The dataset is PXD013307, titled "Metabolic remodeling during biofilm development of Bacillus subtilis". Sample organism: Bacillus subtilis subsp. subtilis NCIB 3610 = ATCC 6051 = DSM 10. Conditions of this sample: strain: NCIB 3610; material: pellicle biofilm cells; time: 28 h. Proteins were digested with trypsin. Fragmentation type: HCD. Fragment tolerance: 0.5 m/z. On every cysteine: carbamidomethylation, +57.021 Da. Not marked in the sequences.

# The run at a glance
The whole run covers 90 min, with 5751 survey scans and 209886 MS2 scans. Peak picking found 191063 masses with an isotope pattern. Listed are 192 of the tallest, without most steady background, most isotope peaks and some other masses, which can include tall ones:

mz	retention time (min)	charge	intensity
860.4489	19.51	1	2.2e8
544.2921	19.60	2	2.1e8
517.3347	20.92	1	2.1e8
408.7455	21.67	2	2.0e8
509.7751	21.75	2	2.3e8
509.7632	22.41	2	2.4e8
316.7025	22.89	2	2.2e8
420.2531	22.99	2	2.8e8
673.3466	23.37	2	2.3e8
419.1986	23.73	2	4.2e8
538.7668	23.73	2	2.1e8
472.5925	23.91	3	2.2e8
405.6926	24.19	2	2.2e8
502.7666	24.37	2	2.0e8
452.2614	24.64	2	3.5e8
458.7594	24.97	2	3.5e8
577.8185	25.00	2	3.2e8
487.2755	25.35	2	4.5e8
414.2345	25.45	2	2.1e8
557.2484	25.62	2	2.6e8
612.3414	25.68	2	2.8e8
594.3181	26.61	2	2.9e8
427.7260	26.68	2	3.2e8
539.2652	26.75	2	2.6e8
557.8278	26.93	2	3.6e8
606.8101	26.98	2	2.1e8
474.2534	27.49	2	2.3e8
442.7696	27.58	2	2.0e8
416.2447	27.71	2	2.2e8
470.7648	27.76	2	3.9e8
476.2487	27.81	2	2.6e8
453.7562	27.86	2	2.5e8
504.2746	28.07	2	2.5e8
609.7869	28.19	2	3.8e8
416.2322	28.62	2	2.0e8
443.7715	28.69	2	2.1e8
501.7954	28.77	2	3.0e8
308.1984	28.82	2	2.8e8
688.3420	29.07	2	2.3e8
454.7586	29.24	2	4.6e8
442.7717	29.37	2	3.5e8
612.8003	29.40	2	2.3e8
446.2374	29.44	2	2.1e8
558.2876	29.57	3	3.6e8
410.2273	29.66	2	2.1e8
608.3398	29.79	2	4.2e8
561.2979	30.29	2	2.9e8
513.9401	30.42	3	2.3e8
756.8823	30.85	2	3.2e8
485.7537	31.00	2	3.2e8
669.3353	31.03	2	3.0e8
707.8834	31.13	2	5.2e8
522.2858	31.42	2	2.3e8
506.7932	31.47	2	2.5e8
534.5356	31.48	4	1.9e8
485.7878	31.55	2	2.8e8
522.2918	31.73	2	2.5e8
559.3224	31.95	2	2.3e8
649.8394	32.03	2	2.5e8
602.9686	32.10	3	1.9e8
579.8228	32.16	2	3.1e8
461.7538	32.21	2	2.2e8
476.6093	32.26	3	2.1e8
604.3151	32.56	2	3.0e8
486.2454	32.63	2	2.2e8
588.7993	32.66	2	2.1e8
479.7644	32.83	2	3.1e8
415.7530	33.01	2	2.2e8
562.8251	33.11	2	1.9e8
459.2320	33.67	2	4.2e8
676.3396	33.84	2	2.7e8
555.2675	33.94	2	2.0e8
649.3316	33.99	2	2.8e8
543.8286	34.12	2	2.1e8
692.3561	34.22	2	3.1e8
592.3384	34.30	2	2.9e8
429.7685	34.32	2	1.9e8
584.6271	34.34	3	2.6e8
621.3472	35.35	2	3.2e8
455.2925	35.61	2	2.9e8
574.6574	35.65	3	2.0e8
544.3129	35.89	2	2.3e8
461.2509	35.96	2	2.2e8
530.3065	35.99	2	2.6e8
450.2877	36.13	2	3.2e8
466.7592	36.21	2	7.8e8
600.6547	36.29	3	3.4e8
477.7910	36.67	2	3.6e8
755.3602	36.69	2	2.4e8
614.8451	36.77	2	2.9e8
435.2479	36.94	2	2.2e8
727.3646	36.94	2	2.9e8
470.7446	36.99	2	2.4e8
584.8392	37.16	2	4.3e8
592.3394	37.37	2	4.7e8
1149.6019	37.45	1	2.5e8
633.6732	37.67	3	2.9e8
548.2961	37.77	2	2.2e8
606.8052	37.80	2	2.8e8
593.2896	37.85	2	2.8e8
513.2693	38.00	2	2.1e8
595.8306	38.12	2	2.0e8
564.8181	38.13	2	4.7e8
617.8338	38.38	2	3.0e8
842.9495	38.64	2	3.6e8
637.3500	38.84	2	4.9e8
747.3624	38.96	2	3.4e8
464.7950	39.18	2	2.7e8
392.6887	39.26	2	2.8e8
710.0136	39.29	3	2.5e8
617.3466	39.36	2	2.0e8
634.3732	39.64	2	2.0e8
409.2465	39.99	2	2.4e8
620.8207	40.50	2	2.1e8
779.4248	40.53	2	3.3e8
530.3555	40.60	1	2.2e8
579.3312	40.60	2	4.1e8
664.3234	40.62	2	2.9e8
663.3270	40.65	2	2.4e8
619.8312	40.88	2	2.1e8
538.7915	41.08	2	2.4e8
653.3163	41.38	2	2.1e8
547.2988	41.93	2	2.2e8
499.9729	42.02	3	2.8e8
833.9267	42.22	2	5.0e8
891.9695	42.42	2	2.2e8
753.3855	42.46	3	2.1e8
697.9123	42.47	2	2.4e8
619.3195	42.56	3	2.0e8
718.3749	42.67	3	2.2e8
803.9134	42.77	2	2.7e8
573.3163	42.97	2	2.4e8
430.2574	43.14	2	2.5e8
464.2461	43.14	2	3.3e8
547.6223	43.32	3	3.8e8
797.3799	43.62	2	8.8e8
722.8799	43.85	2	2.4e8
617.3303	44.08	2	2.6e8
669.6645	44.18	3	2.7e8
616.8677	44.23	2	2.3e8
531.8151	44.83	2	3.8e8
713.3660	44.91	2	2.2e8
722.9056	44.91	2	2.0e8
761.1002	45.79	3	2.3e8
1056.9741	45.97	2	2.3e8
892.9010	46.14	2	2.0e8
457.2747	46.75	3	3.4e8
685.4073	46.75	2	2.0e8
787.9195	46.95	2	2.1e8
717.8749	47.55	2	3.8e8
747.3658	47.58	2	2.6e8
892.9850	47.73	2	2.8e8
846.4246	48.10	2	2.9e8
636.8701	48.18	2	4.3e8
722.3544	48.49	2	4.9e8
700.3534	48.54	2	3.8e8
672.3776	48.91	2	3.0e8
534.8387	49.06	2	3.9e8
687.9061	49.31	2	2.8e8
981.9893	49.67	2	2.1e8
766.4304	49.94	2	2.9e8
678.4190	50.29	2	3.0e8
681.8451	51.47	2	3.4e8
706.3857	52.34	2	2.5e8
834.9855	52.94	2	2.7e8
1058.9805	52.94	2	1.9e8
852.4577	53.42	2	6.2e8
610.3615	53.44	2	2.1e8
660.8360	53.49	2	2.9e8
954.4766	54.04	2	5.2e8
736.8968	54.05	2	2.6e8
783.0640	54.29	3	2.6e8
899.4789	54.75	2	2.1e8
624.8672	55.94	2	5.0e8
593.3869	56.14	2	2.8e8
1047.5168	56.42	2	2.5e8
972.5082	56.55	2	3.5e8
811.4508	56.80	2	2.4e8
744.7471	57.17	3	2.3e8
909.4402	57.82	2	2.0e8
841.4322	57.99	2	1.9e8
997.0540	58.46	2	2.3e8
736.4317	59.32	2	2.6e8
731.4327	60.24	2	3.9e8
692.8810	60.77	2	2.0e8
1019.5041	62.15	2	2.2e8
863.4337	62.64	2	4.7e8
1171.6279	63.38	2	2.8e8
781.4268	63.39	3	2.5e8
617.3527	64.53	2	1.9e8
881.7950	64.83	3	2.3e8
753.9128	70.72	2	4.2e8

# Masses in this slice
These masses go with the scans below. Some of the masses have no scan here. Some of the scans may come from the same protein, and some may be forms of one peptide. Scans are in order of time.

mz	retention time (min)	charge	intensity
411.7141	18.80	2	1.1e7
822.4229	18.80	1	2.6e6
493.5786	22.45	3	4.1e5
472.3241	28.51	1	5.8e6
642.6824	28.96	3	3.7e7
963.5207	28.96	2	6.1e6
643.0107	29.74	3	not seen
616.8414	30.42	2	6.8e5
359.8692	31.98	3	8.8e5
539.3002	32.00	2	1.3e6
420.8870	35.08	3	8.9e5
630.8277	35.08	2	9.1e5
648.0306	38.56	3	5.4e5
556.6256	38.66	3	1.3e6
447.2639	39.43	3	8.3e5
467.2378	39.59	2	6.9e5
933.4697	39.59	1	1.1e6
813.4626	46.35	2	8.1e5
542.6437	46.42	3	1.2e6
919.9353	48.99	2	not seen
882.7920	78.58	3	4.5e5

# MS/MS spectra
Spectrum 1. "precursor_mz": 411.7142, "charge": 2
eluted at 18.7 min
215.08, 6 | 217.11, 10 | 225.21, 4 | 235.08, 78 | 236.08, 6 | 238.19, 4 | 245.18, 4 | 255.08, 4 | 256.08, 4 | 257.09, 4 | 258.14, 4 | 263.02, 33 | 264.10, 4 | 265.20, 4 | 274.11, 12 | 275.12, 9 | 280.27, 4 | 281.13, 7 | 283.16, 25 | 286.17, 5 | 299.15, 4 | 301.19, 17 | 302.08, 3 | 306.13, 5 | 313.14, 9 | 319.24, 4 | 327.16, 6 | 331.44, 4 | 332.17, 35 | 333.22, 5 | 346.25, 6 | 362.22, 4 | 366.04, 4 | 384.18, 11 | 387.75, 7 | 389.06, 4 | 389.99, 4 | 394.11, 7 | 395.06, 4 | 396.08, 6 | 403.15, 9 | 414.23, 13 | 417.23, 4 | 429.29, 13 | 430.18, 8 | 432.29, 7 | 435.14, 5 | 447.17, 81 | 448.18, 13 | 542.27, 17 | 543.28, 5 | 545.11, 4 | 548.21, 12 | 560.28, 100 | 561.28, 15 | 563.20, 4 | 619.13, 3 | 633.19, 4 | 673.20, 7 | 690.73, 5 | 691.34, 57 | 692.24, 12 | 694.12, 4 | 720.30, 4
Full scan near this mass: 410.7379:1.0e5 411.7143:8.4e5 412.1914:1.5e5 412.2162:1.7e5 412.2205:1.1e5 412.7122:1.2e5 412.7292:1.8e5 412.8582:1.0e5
Ion assignments: 235.08 [a2], 257.09 [y2-H2O], 263.02 [b2], 275.12 [y2], 332.17 [y3], 429.29 [y4-H2O], 447.17 [y4], 448.18 [y4 iso1], 542.27 [y5-H2O], 548.21 [b5], 560.28 [y5], 561.28 [y5 iso1], 691.34 [y6], 692.24 [y6 iso1]
Candidate: MMIDGKK [99%]

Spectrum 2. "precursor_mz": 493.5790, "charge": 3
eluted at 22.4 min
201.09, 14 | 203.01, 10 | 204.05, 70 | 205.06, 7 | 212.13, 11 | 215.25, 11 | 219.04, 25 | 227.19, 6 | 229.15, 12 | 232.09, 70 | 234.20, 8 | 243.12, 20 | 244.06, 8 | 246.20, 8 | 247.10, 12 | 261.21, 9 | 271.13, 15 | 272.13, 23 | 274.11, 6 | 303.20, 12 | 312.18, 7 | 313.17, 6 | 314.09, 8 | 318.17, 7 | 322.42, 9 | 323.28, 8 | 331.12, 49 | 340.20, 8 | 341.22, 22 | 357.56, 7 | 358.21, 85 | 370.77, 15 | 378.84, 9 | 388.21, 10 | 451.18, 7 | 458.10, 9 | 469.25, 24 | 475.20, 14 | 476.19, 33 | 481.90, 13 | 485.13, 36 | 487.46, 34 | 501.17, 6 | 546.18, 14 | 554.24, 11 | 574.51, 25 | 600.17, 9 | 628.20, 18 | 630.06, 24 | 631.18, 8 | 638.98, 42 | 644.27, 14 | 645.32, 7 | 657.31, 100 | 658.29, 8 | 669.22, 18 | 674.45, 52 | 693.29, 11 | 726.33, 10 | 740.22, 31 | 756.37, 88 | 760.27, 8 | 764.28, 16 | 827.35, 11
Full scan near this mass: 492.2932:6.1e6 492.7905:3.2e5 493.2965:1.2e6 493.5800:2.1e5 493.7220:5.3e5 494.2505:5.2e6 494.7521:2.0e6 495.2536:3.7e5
Ion assignments: 203.01 [b2], 314.09 [b3-H2O], 358.21 [b6++], 475.20 [y3], 481.90 [y7++], 546.18 [y4], 574.51 [y9++], 638.98 [y10++], 674.45 [y11++], 693.29 [y5], 764.28 [y6]
Candidate: MAEANK[+70.0419]AFAHYR [90%]

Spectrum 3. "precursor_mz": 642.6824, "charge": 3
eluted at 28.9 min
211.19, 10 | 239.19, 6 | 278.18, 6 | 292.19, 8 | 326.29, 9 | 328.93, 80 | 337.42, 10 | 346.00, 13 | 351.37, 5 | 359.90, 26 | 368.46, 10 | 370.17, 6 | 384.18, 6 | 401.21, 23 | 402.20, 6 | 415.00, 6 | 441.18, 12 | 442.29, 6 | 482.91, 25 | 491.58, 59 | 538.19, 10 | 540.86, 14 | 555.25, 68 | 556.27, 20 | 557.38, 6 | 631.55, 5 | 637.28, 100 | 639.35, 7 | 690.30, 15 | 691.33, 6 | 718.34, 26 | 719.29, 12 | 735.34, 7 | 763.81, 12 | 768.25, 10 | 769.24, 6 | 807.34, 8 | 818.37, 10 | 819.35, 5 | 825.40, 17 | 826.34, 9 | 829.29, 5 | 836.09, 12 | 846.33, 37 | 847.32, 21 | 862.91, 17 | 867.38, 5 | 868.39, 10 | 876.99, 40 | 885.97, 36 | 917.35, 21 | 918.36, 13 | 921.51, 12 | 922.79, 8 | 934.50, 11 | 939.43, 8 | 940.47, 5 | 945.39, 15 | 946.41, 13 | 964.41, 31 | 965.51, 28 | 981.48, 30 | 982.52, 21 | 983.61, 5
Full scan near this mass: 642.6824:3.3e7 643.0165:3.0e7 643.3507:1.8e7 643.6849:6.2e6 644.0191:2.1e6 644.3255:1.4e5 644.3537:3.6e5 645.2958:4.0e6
Ion assignments: 239.19 [b2-NH3], 278.18 [b6++], 328.93 [y5++], 359.90 [b7++], 370.17 [b4], 384.18 [y3-NH3], 401.21 [y3], 402.20 [y3 iso1], 441.18 [b5], 491.58 [y8++], 538.19 [b6-NH3], 540.86 [y9++], 555.25 [b6], 556.27 [b6 iso1], 639.35 [y5-NH3], 690.30 [a7], 718.34 [b7], 719.29 [b7 iso1], 807.34 [y14++], 836.09 [y15++], 846.33 [b8], 847.32 [b8 iso1], 885.97 [y16++], 945.39 [b9], 981.48 [y8], 982.52 [y8 iso1]
Candidate: RVGGANYQVPVEVRPER [99%]

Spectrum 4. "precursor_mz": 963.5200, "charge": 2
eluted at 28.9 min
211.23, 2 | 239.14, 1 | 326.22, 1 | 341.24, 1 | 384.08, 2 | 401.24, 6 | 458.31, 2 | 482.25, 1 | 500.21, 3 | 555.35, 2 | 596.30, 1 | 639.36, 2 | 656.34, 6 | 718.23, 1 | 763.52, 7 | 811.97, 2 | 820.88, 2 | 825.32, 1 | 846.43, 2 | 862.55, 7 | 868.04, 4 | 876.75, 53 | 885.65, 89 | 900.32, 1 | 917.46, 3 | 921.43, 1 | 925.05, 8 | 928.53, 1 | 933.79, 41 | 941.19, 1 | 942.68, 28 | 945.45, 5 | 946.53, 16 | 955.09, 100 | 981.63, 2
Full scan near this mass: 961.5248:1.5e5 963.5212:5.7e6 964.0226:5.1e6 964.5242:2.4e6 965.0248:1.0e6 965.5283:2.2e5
The same neutral mass as scan 3, at another charge and at about the same time. The peaks in common include that scan's b8, b9, y3 and y16++.
Ion assignments: 401.24 [y3], 656.34 [y5], 763.52 [b14++], 811.97 [b15++], 846.43 [b8], 876.75 [b16++ or y16-H2O++], 885.65 [y16++], 917.46 [a9], 945.45 [b9]
Candidate: RVGGANYQVPVEVRPER [99%]

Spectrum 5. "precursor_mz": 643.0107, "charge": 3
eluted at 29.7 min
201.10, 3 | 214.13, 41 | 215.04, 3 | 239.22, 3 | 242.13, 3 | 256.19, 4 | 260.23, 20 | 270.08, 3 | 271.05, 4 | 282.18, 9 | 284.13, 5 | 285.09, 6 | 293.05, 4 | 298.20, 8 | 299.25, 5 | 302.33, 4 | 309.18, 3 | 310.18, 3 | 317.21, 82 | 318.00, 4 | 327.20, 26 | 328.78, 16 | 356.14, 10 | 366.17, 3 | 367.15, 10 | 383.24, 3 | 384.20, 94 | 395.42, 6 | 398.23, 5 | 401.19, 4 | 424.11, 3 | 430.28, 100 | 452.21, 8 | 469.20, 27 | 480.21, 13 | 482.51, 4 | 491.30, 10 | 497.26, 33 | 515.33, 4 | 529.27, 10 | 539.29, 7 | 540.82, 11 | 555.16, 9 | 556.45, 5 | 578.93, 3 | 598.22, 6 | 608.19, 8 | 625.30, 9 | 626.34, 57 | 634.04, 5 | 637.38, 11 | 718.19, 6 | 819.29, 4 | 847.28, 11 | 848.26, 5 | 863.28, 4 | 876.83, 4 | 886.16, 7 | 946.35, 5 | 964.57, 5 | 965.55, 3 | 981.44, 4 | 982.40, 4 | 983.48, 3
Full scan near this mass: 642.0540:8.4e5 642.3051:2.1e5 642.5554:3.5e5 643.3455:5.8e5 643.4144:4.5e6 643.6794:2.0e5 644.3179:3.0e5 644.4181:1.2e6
Compared with scan 3, this peptide measures about 0.98 Da heavier. Recurring here: that scan's b6, y3, y5++, y8, y8++, y9++ and y16++.
Ion assignments: 256.19 [b2], 328.78 [y5++], 383.24 [y3-H2O], 384.20 [y3-NH3], 401.19 [y3], 491.30 [y8++], 540.82 [y9++], 555.16 [b6], 637.38 [p-H2O+++], 847.28 [b8], 848.26 [b8 iso1], 886.16 [y16++], 946.35 [b9], 981.44 [y8]
Candidate: RVGGANYQ[+0.9840]VPVEVRPER [80%]; RVGGAN[+0.9840]YQVPVEVRPER [15%]

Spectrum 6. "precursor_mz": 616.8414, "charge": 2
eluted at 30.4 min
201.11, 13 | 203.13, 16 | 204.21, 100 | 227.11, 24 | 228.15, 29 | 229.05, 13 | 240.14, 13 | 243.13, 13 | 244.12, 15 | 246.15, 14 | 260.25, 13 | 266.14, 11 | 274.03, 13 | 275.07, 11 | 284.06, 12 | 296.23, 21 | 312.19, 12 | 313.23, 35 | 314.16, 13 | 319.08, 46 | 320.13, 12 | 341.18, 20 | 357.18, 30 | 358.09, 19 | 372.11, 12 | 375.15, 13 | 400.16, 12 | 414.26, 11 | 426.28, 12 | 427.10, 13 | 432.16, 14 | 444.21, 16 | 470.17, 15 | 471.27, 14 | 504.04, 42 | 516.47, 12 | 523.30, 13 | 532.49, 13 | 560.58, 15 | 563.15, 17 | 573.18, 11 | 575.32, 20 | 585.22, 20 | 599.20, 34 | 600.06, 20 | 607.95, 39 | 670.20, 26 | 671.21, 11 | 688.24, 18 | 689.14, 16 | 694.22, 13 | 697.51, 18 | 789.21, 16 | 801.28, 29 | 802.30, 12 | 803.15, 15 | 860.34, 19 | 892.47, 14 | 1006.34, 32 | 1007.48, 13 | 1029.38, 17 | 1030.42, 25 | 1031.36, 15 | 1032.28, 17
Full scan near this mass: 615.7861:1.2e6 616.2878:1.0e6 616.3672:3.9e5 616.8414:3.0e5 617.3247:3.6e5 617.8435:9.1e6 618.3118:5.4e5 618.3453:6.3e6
Ion assignments: 204.21 [y2], 227.11 [b2], 313.23 [a3], 319.08 [y3], 341.18 [b3], 432.16 [y4], 504.04 [y8++], 563.15 [y5], 607.95 [p-H2O++], 670.20 [b5], 671.21 [b5 iso1], 694.22 [y6], 801.28 [b6], 802.30 [b6 iso1], 892.47 [y7], 1006.34 [y8], 1007.48 [y8 iso1], 1029.38 [b8]
Candidate: LINK[+70.0419]MMIDGK [90%]

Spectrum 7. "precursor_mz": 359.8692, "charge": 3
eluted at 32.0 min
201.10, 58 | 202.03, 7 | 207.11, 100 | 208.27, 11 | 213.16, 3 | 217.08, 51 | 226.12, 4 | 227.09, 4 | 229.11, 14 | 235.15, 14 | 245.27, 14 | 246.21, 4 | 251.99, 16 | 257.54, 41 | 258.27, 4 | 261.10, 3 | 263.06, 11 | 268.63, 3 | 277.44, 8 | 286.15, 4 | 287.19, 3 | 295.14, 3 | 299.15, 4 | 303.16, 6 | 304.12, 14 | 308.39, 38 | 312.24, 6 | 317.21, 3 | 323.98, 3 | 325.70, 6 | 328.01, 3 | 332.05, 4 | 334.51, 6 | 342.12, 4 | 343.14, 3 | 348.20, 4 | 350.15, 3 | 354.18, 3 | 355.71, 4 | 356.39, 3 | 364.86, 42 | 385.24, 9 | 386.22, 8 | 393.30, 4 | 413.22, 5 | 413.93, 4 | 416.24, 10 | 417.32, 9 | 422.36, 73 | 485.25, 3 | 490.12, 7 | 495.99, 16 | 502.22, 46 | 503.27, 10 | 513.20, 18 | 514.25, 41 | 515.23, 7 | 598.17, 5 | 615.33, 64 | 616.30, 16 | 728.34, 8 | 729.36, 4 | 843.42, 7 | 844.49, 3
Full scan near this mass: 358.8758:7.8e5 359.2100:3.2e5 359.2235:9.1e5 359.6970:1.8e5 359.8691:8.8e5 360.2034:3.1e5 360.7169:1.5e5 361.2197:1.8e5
Ion assignments: 207.11 [a2], 217.08 [b2-H2O], 235.15 [b2], 251.99 [y3++], 286.15 [y2-H2O], 304.12 [y2], 308.39 [y4++], 332.05 [b3-H2O], 350.15 [b3], 364.86 [y5++], 422.36 [y6++], 495.99 [y7++], 502.22 [y3], 503.27 [y3 iso1], 615.33 [y4], 616.30 [y4 iso1], 728.34 [y5], 729.36 [y5 iso1], 843.42 [y6], 844.49 [y6 iso1]
Candidate: SFDIIK[+70.0419]ER [85%]

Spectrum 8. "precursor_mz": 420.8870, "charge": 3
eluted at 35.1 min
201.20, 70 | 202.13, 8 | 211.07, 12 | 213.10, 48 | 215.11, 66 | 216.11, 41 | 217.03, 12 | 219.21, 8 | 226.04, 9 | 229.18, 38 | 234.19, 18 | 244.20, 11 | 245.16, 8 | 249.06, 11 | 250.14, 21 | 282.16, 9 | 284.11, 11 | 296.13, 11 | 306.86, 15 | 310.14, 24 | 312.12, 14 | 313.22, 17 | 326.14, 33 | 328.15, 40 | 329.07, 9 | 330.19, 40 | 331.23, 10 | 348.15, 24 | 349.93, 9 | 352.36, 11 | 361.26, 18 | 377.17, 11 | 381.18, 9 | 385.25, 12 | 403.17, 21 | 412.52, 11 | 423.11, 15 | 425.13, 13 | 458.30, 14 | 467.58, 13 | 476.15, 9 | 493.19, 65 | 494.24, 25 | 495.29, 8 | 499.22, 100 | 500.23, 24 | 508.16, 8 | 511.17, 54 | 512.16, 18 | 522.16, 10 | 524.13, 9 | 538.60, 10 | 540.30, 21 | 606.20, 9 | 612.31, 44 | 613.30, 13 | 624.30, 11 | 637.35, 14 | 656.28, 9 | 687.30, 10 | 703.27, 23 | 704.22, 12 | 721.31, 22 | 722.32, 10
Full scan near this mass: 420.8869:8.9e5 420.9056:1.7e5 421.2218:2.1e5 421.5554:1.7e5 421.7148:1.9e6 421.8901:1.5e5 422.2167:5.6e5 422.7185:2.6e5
Ion assignments: 215.11 [b2], 234.19 [y2], 310.14 [b3-H2O or b6-H2O++], 328.15 [b3], 348.15 [y3], 361.26 [y6++], 425.13 [b4], 511.17 [y4], 512.16 [y4 iso1], 540.30 [b5], 624.30 [y5], 637.35 [b6], 721.31 [y6], 722.32 [y6 iso1]
Candidate: DVLPDPIYNSK [99%]

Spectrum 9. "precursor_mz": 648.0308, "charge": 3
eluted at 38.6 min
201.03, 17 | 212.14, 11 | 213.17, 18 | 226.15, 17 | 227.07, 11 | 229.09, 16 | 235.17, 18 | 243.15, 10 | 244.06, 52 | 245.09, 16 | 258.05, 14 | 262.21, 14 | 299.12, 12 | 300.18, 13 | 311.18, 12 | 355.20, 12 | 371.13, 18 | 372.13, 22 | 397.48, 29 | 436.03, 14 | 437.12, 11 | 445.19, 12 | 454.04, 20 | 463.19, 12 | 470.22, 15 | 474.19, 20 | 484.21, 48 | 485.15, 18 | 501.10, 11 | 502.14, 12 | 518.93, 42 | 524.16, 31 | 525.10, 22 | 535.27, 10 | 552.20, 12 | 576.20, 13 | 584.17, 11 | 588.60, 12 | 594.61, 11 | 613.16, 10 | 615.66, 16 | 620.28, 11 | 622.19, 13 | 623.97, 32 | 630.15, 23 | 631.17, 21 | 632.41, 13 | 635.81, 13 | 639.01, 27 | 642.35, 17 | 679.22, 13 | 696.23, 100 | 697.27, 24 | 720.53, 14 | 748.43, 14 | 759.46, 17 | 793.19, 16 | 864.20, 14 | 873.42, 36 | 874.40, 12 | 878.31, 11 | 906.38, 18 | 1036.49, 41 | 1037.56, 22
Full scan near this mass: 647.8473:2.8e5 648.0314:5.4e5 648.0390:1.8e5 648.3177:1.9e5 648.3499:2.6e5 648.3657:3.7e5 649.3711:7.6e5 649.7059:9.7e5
Ion assignments: 244.06 [a2], 262.21 [y2], 371.13 [b3], 474.19 [y4], 484.21 [b4], 485.15 [b4 iso1], 518.93 [y8++], 535.27 [b9++], 623.97 [y10++], 635.81 [b11++], 679.22 [b6-NH3], 696.23 [b6], 697.27 [b6 iso1], 759.46 [y6], 873.42 [y7], 874.40 [y7 iso1], 906.38 [b8], 1036.49 [y8], 1037.56 [y8 iso1]
Candidate: RDVLPDPIYNSK[+70.0419]LVSR [90%]

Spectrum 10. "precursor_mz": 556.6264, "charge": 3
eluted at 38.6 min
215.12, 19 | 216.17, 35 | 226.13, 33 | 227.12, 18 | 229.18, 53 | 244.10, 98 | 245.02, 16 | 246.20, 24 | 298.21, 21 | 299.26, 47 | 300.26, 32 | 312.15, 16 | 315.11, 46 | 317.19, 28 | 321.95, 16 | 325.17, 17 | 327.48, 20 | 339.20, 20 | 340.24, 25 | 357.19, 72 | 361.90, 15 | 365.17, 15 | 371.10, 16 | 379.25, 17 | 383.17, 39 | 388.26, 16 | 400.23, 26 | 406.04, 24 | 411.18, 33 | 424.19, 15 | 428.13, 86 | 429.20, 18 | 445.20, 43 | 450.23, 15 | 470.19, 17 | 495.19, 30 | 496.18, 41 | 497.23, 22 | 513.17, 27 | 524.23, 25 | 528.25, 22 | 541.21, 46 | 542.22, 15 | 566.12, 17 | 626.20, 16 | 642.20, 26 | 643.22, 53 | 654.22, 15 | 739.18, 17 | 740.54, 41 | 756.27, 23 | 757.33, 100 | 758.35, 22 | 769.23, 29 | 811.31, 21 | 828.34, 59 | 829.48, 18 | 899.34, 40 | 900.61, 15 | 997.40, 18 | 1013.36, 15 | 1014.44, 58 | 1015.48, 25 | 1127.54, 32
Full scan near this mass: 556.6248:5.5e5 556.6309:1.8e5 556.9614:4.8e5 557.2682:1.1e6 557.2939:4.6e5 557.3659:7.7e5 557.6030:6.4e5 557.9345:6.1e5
Ion assignments: 246.20 [y2], 317.19 [y3], 379.25 [y8++], 388.26 [y4], 428.13 [b4], 429.20 [b4 iso1], 445.20 [y5], 450.23 [y10++], 513.17 [b10++], 524.23 [b5-NH3], 528.25 [y6-H2O], 541.21 [b5], 542.22 [b5 iso1], 626.20 [y7-NH3], 643.22 [y7], 654.22 [b6], 757.33 [y8], 758.35 [y8 iso1], 811.31 [y9-NH3], 828.34 [y9], 829.48 [y9 iso1], 899.34 [y10], 1014.44 [y11], 1015.48 [y11 iso1], 1127.54 [y12]
Candidate: LANEILDAANN[-17.0265]TGAAVK [70%]

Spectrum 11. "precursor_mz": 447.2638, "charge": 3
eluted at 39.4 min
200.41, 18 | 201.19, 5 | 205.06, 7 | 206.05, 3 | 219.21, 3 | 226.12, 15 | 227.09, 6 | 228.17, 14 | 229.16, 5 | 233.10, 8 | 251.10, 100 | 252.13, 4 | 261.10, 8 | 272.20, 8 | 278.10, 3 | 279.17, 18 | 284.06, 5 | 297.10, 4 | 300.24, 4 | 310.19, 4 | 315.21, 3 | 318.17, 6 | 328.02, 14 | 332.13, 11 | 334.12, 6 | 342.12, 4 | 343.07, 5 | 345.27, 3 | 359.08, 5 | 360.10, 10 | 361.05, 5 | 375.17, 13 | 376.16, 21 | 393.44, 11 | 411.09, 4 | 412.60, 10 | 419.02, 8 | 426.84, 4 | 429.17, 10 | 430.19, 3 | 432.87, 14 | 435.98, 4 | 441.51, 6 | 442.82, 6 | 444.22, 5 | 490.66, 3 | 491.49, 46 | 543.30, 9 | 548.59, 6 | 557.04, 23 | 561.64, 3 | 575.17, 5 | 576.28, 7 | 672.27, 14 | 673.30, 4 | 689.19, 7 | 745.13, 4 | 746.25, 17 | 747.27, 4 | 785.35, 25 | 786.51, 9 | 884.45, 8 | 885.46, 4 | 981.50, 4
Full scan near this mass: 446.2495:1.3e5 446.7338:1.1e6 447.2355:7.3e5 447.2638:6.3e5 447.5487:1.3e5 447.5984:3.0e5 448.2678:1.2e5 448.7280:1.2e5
Ion assignments: 228.17 [b2 or y2-H2O], 278.10 [b5++], 359.08 [b3], 393.44 [y6++], 442.82 [y7++], 444.22 [y3], 491.49 [y8++], 543.30 [y4], 557.04 [y9++], 672.27 [y5], 673.30 [y5 iso1], 785.35 [y6], 786.51 [y6 iso1], 884.45 [y7], 885.46 [y7 iso1], 981.50 [y8]
Candidate: NIMPVLEVK[+70.0419]AR [60%]

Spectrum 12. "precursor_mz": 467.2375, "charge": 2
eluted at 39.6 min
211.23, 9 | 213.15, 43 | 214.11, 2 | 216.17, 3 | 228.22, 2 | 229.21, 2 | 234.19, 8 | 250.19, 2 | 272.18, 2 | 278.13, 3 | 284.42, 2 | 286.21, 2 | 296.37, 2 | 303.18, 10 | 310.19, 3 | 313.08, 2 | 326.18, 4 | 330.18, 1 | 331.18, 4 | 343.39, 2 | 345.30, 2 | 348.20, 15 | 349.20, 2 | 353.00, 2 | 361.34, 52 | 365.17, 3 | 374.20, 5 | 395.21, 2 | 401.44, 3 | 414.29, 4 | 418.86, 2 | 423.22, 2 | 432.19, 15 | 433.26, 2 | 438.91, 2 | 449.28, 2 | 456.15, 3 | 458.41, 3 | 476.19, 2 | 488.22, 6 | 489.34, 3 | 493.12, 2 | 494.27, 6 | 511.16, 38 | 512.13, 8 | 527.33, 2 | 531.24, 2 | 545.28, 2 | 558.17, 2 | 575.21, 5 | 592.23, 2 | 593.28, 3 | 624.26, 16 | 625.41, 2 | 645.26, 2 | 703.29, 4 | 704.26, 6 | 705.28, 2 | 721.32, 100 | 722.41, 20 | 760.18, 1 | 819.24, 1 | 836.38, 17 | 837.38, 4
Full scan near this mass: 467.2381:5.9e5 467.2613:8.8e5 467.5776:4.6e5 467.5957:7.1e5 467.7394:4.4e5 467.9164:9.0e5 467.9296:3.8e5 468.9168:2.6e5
Compared with scan 8, this peptide measures about 327.18 Da lighter. The peaks in common include scan 8's y2, y3, y4, y5, y6 and y6++. Moved by the same mass: that scan's b5 to 213.15 (b2 here), b6 to 310.19 (b3 here).
Ion assignments: 213.15 [b2], 216.17 [y2-H2O], 234.19 [y2], 310.19 [b3], 331.18 [y3-NH3], 348.20 [y3], 361.34 [y6++], 395.21 [a4], 423.22 [b4], 493.12 [y4-H2O], 494.27 [y4-NH3], 511.16 [y4], 512.13 [y4 iso1], 624.26 [y5], 625.41 [y5 iso1], 703.29 [y6-H2O], 704.26 [y6-NH3], 705.28 [y6-NH3 iso1], 721.32 [y6], 722.41 [y6 iso1], 836.38 [y7], 837.38 [y7 iso1]
Candidate: PDPIYNSK [99%]

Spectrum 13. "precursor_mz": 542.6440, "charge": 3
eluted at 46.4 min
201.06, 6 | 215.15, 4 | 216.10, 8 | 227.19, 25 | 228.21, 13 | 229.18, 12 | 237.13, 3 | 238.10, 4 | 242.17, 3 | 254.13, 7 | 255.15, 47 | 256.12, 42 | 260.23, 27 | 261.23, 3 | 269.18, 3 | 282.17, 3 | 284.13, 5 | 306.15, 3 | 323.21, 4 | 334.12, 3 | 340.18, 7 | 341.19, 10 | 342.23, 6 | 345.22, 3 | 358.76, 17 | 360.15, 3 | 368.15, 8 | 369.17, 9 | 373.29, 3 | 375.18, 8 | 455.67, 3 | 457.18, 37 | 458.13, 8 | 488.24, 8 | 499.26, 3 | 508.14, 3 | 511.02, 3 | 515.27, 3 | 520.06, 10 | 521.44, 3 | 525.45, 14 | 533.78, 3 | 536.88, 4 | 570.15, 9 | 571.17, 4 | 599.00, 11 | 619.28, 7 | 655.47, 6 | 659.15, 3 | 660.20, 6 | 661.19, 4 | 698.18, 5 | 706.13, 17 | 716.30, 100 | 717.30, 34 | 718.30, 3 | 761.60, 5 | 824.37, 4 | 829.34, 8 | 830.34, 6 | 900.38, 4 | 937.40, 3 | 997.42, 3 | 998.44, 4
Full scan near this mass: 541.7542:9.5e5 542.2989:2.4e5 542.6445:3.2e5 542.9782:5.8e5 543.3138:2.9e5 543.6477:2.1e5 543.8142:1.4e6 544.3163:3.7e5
Ion assignments: none
Candidate: no confident match

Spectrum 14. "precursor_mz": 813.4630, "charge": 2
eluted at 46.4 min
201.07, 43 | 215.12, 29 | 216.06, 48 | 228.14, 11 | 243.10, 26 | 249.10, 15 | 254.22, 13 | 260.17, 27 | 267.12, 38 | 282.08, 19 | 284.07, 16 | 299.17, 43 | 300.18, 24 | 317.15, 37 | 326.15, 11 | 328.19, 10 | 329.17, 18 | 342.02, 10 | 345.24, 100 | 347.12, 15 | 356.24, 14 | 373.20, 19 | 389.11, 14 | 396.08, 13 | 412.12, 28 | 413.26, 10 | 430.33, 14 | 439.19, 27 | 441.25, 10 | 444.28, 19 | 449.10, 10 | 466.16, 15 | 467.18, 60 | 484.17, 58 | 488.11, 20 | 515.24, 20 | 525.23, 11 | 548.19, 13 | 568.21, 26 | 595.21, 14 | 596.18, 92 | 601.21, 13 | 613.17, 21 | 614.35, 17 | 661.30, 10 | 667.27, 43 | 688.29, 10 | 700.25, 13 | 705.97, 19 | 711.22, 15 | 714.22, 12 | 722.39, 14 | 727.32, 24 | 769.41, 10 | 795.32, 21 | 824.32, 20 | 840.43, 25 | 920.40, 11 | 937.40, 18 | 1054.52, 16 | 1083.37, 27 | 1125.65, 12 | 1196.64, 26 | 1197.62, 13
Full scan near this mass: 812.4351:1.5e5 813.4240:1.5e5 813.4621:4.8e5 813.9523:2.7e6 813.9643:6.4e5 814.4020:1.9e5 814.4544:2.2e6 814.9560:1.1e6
Ion assignments: 216.06 [b2], 243.10 [y2-NH3], 260.17 [y2], 299.17 [b3-H2O], 317.15 [b3], 356.24 [y3-NH3], 373.20 [y3], 412.12 [b4-H2O], 430.33 [b4], 515.24 [a5], 525.23 [b5-H2O], 688.29 [b6-H2O], 705.97 [y11++], 722.39 [y6], 920.40 [y7], 1196.64 [y9], 1197.62 [y9 iso1]
Candidate: SQTILYK[+70.0419]SFDIIK [90%]

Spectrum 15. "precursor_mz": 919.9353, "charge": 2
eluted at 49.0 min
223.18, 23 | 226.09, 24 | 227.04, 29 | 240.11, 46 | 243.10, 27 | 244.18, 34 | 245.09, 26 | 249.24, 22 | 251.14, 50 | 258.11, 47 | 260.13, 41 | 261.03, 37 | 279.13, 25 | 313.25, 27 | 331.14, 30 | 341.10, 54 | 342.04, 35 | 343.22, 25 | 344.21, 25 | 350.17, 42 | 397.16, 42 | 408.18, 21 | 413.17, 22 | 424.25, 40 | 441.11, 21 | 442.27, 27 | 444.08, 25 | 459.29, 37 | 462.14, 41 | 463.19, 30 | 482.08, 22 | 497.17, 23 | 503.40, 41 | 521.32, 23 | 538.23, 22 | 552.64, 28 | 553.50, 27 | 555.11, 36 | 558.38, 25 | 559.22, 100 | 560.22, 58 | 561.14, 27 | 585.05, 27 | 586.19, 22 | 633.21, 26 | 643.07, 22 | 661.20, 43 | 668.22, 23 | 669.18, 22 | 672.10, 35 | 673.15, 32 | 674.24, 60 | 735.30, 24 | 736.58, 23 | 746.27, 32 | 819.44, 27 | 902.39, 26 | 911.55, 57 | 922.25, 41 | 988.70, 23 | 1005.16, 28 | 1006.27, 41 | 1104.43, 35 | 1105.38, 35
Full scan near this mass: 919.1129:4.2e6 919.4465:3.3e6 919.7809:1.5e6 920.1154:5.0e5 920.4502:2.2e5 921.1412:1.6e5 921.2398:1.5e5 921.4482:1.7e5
Ion assignments: 243.10 [y2-NH3], 258.11 [a2], 260.13 [y2], 313.25 [y3-H2O], 331.14 [y3], 442.27 [y4-NH3], 444.08 [b4], 459.29 [y4], 503.40 [b9++], 559.22 [b5], 674.24 [b6], 735.30 [y6], 1104.43 [b10]
Candidate: ERTGN[+0.9840]DAMEVFEQALK [95%]

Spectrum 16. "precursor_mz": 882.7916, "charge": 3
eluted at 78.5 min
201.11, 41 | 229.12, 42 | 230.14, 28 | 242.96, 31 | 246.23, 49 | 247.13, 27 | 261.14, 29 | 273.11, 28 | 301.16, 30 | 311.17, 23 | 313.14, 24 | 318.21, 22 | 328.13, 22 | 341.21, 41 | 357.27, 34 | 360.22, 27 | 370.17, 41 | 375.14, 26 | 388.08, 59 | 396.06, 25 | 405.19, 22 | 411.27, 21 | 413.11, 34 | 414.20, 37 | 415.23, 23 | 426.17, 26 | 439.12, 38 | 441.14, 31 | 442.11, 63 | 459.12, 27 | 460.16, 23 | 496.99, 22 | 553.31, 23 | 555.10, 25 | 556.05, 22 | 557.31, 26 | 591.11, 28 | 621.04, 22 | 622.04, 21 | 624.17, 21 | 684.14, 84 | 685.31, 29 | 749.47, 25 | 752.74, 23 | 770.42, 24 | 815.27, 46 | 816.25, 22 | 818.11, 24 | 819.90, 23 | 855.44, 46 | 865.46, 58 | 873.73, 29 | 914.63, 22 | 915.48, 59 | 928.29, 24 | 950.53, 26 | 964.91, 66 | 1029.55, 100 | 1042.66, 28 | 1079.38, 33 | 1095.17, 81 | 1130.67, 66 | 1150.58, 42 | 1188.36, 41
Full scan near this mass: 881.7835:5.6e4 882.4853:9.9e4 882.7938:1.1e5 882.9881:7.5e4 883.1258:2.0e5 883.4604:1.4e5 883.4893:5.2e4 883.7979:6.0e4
Ion assignments: 246.23 [y2], 273.11 [b3], 375.14 [y3], 388.08 [b4], 459.12 [b5], 684.14 [y6], 685.31 [y6 iso1], 815.27 [y7], 816.25 [y7 iso1], 818.11 [b8], 915.48 [y15++], 928.29 [y8], 964.91 [y16++], 1029.55 [y17++], 1042.66 [y9]
Candidate: TGNDAMEVFEQALK[+70.0419]NIMPVLEVK [85%]

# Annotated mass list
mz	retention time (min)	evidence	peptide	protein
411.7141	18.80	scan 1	MMIDGKK	rpsG
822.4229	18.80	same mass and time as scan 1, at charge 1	MMIDGKK	rpsG
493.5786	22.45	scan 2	MAEANK[+70.0419]AFAHYR	rpsG
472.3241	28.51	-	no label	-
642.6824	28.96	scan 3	RVGGANYQVPVEVRPER	rpsG
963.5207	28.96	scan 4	RVGGANYQVPVEVRPER	rpsG
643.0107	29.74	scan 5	RVGGANYQ[+0.9840]VPVEVRPER (site uncertain)	rpsG
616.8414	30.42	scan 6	LINK[+70.0419]MMIDGK	rpsG
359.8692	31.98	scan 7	SFDIIK[+70.0419]ER	rpsG
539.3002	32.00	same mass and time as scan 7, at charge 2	SFDIIK[+70.0419]ER	rpsG
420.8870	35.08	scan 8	DVLPDPIYNSK	rpsG
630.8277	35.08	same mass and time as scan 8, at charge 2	DVLPDPIYNSK	rpsG
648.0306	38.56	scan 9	RDVLPDPIYNSK[+70.0419]LVSR	rpsG
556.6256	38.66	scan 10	LANEILDAANN[-17.0265]TGAAVK (uncertain)	rpsG, if the peptide is right
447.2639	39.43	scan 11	NIMPVLEVK[+70.0419]AR (uncertain)	rpsG, if the peptide is right
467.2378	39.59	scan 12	PDPIYNSK	rpsG
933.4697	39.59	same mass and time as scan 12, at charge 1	PDPIYNSK	rpsG
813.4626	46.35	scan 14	SQTILYK[+70.0419]SFDIIK	rpsG
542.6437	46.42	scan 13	no label	-
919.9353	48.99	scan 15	ERTGN[+0.9840]DAMEVFEQALK	rpsG
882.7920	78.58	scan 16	TGNDAMEVFEQALK[+70.0419]NIMPVLEVK	rpsG

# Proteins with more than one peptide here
- Scans 1, 2, 3, 4, 5, 6, 7, 8, 9, 12, 14, 15 and 16: 11 peptides of Small ribosomal subunit protein uS7 (rpsG, P21469). These scans cover residues 10-36, 39-76, 79-95 and 144-155 of its 156 residues. Scans 10 and 11 may belong here too.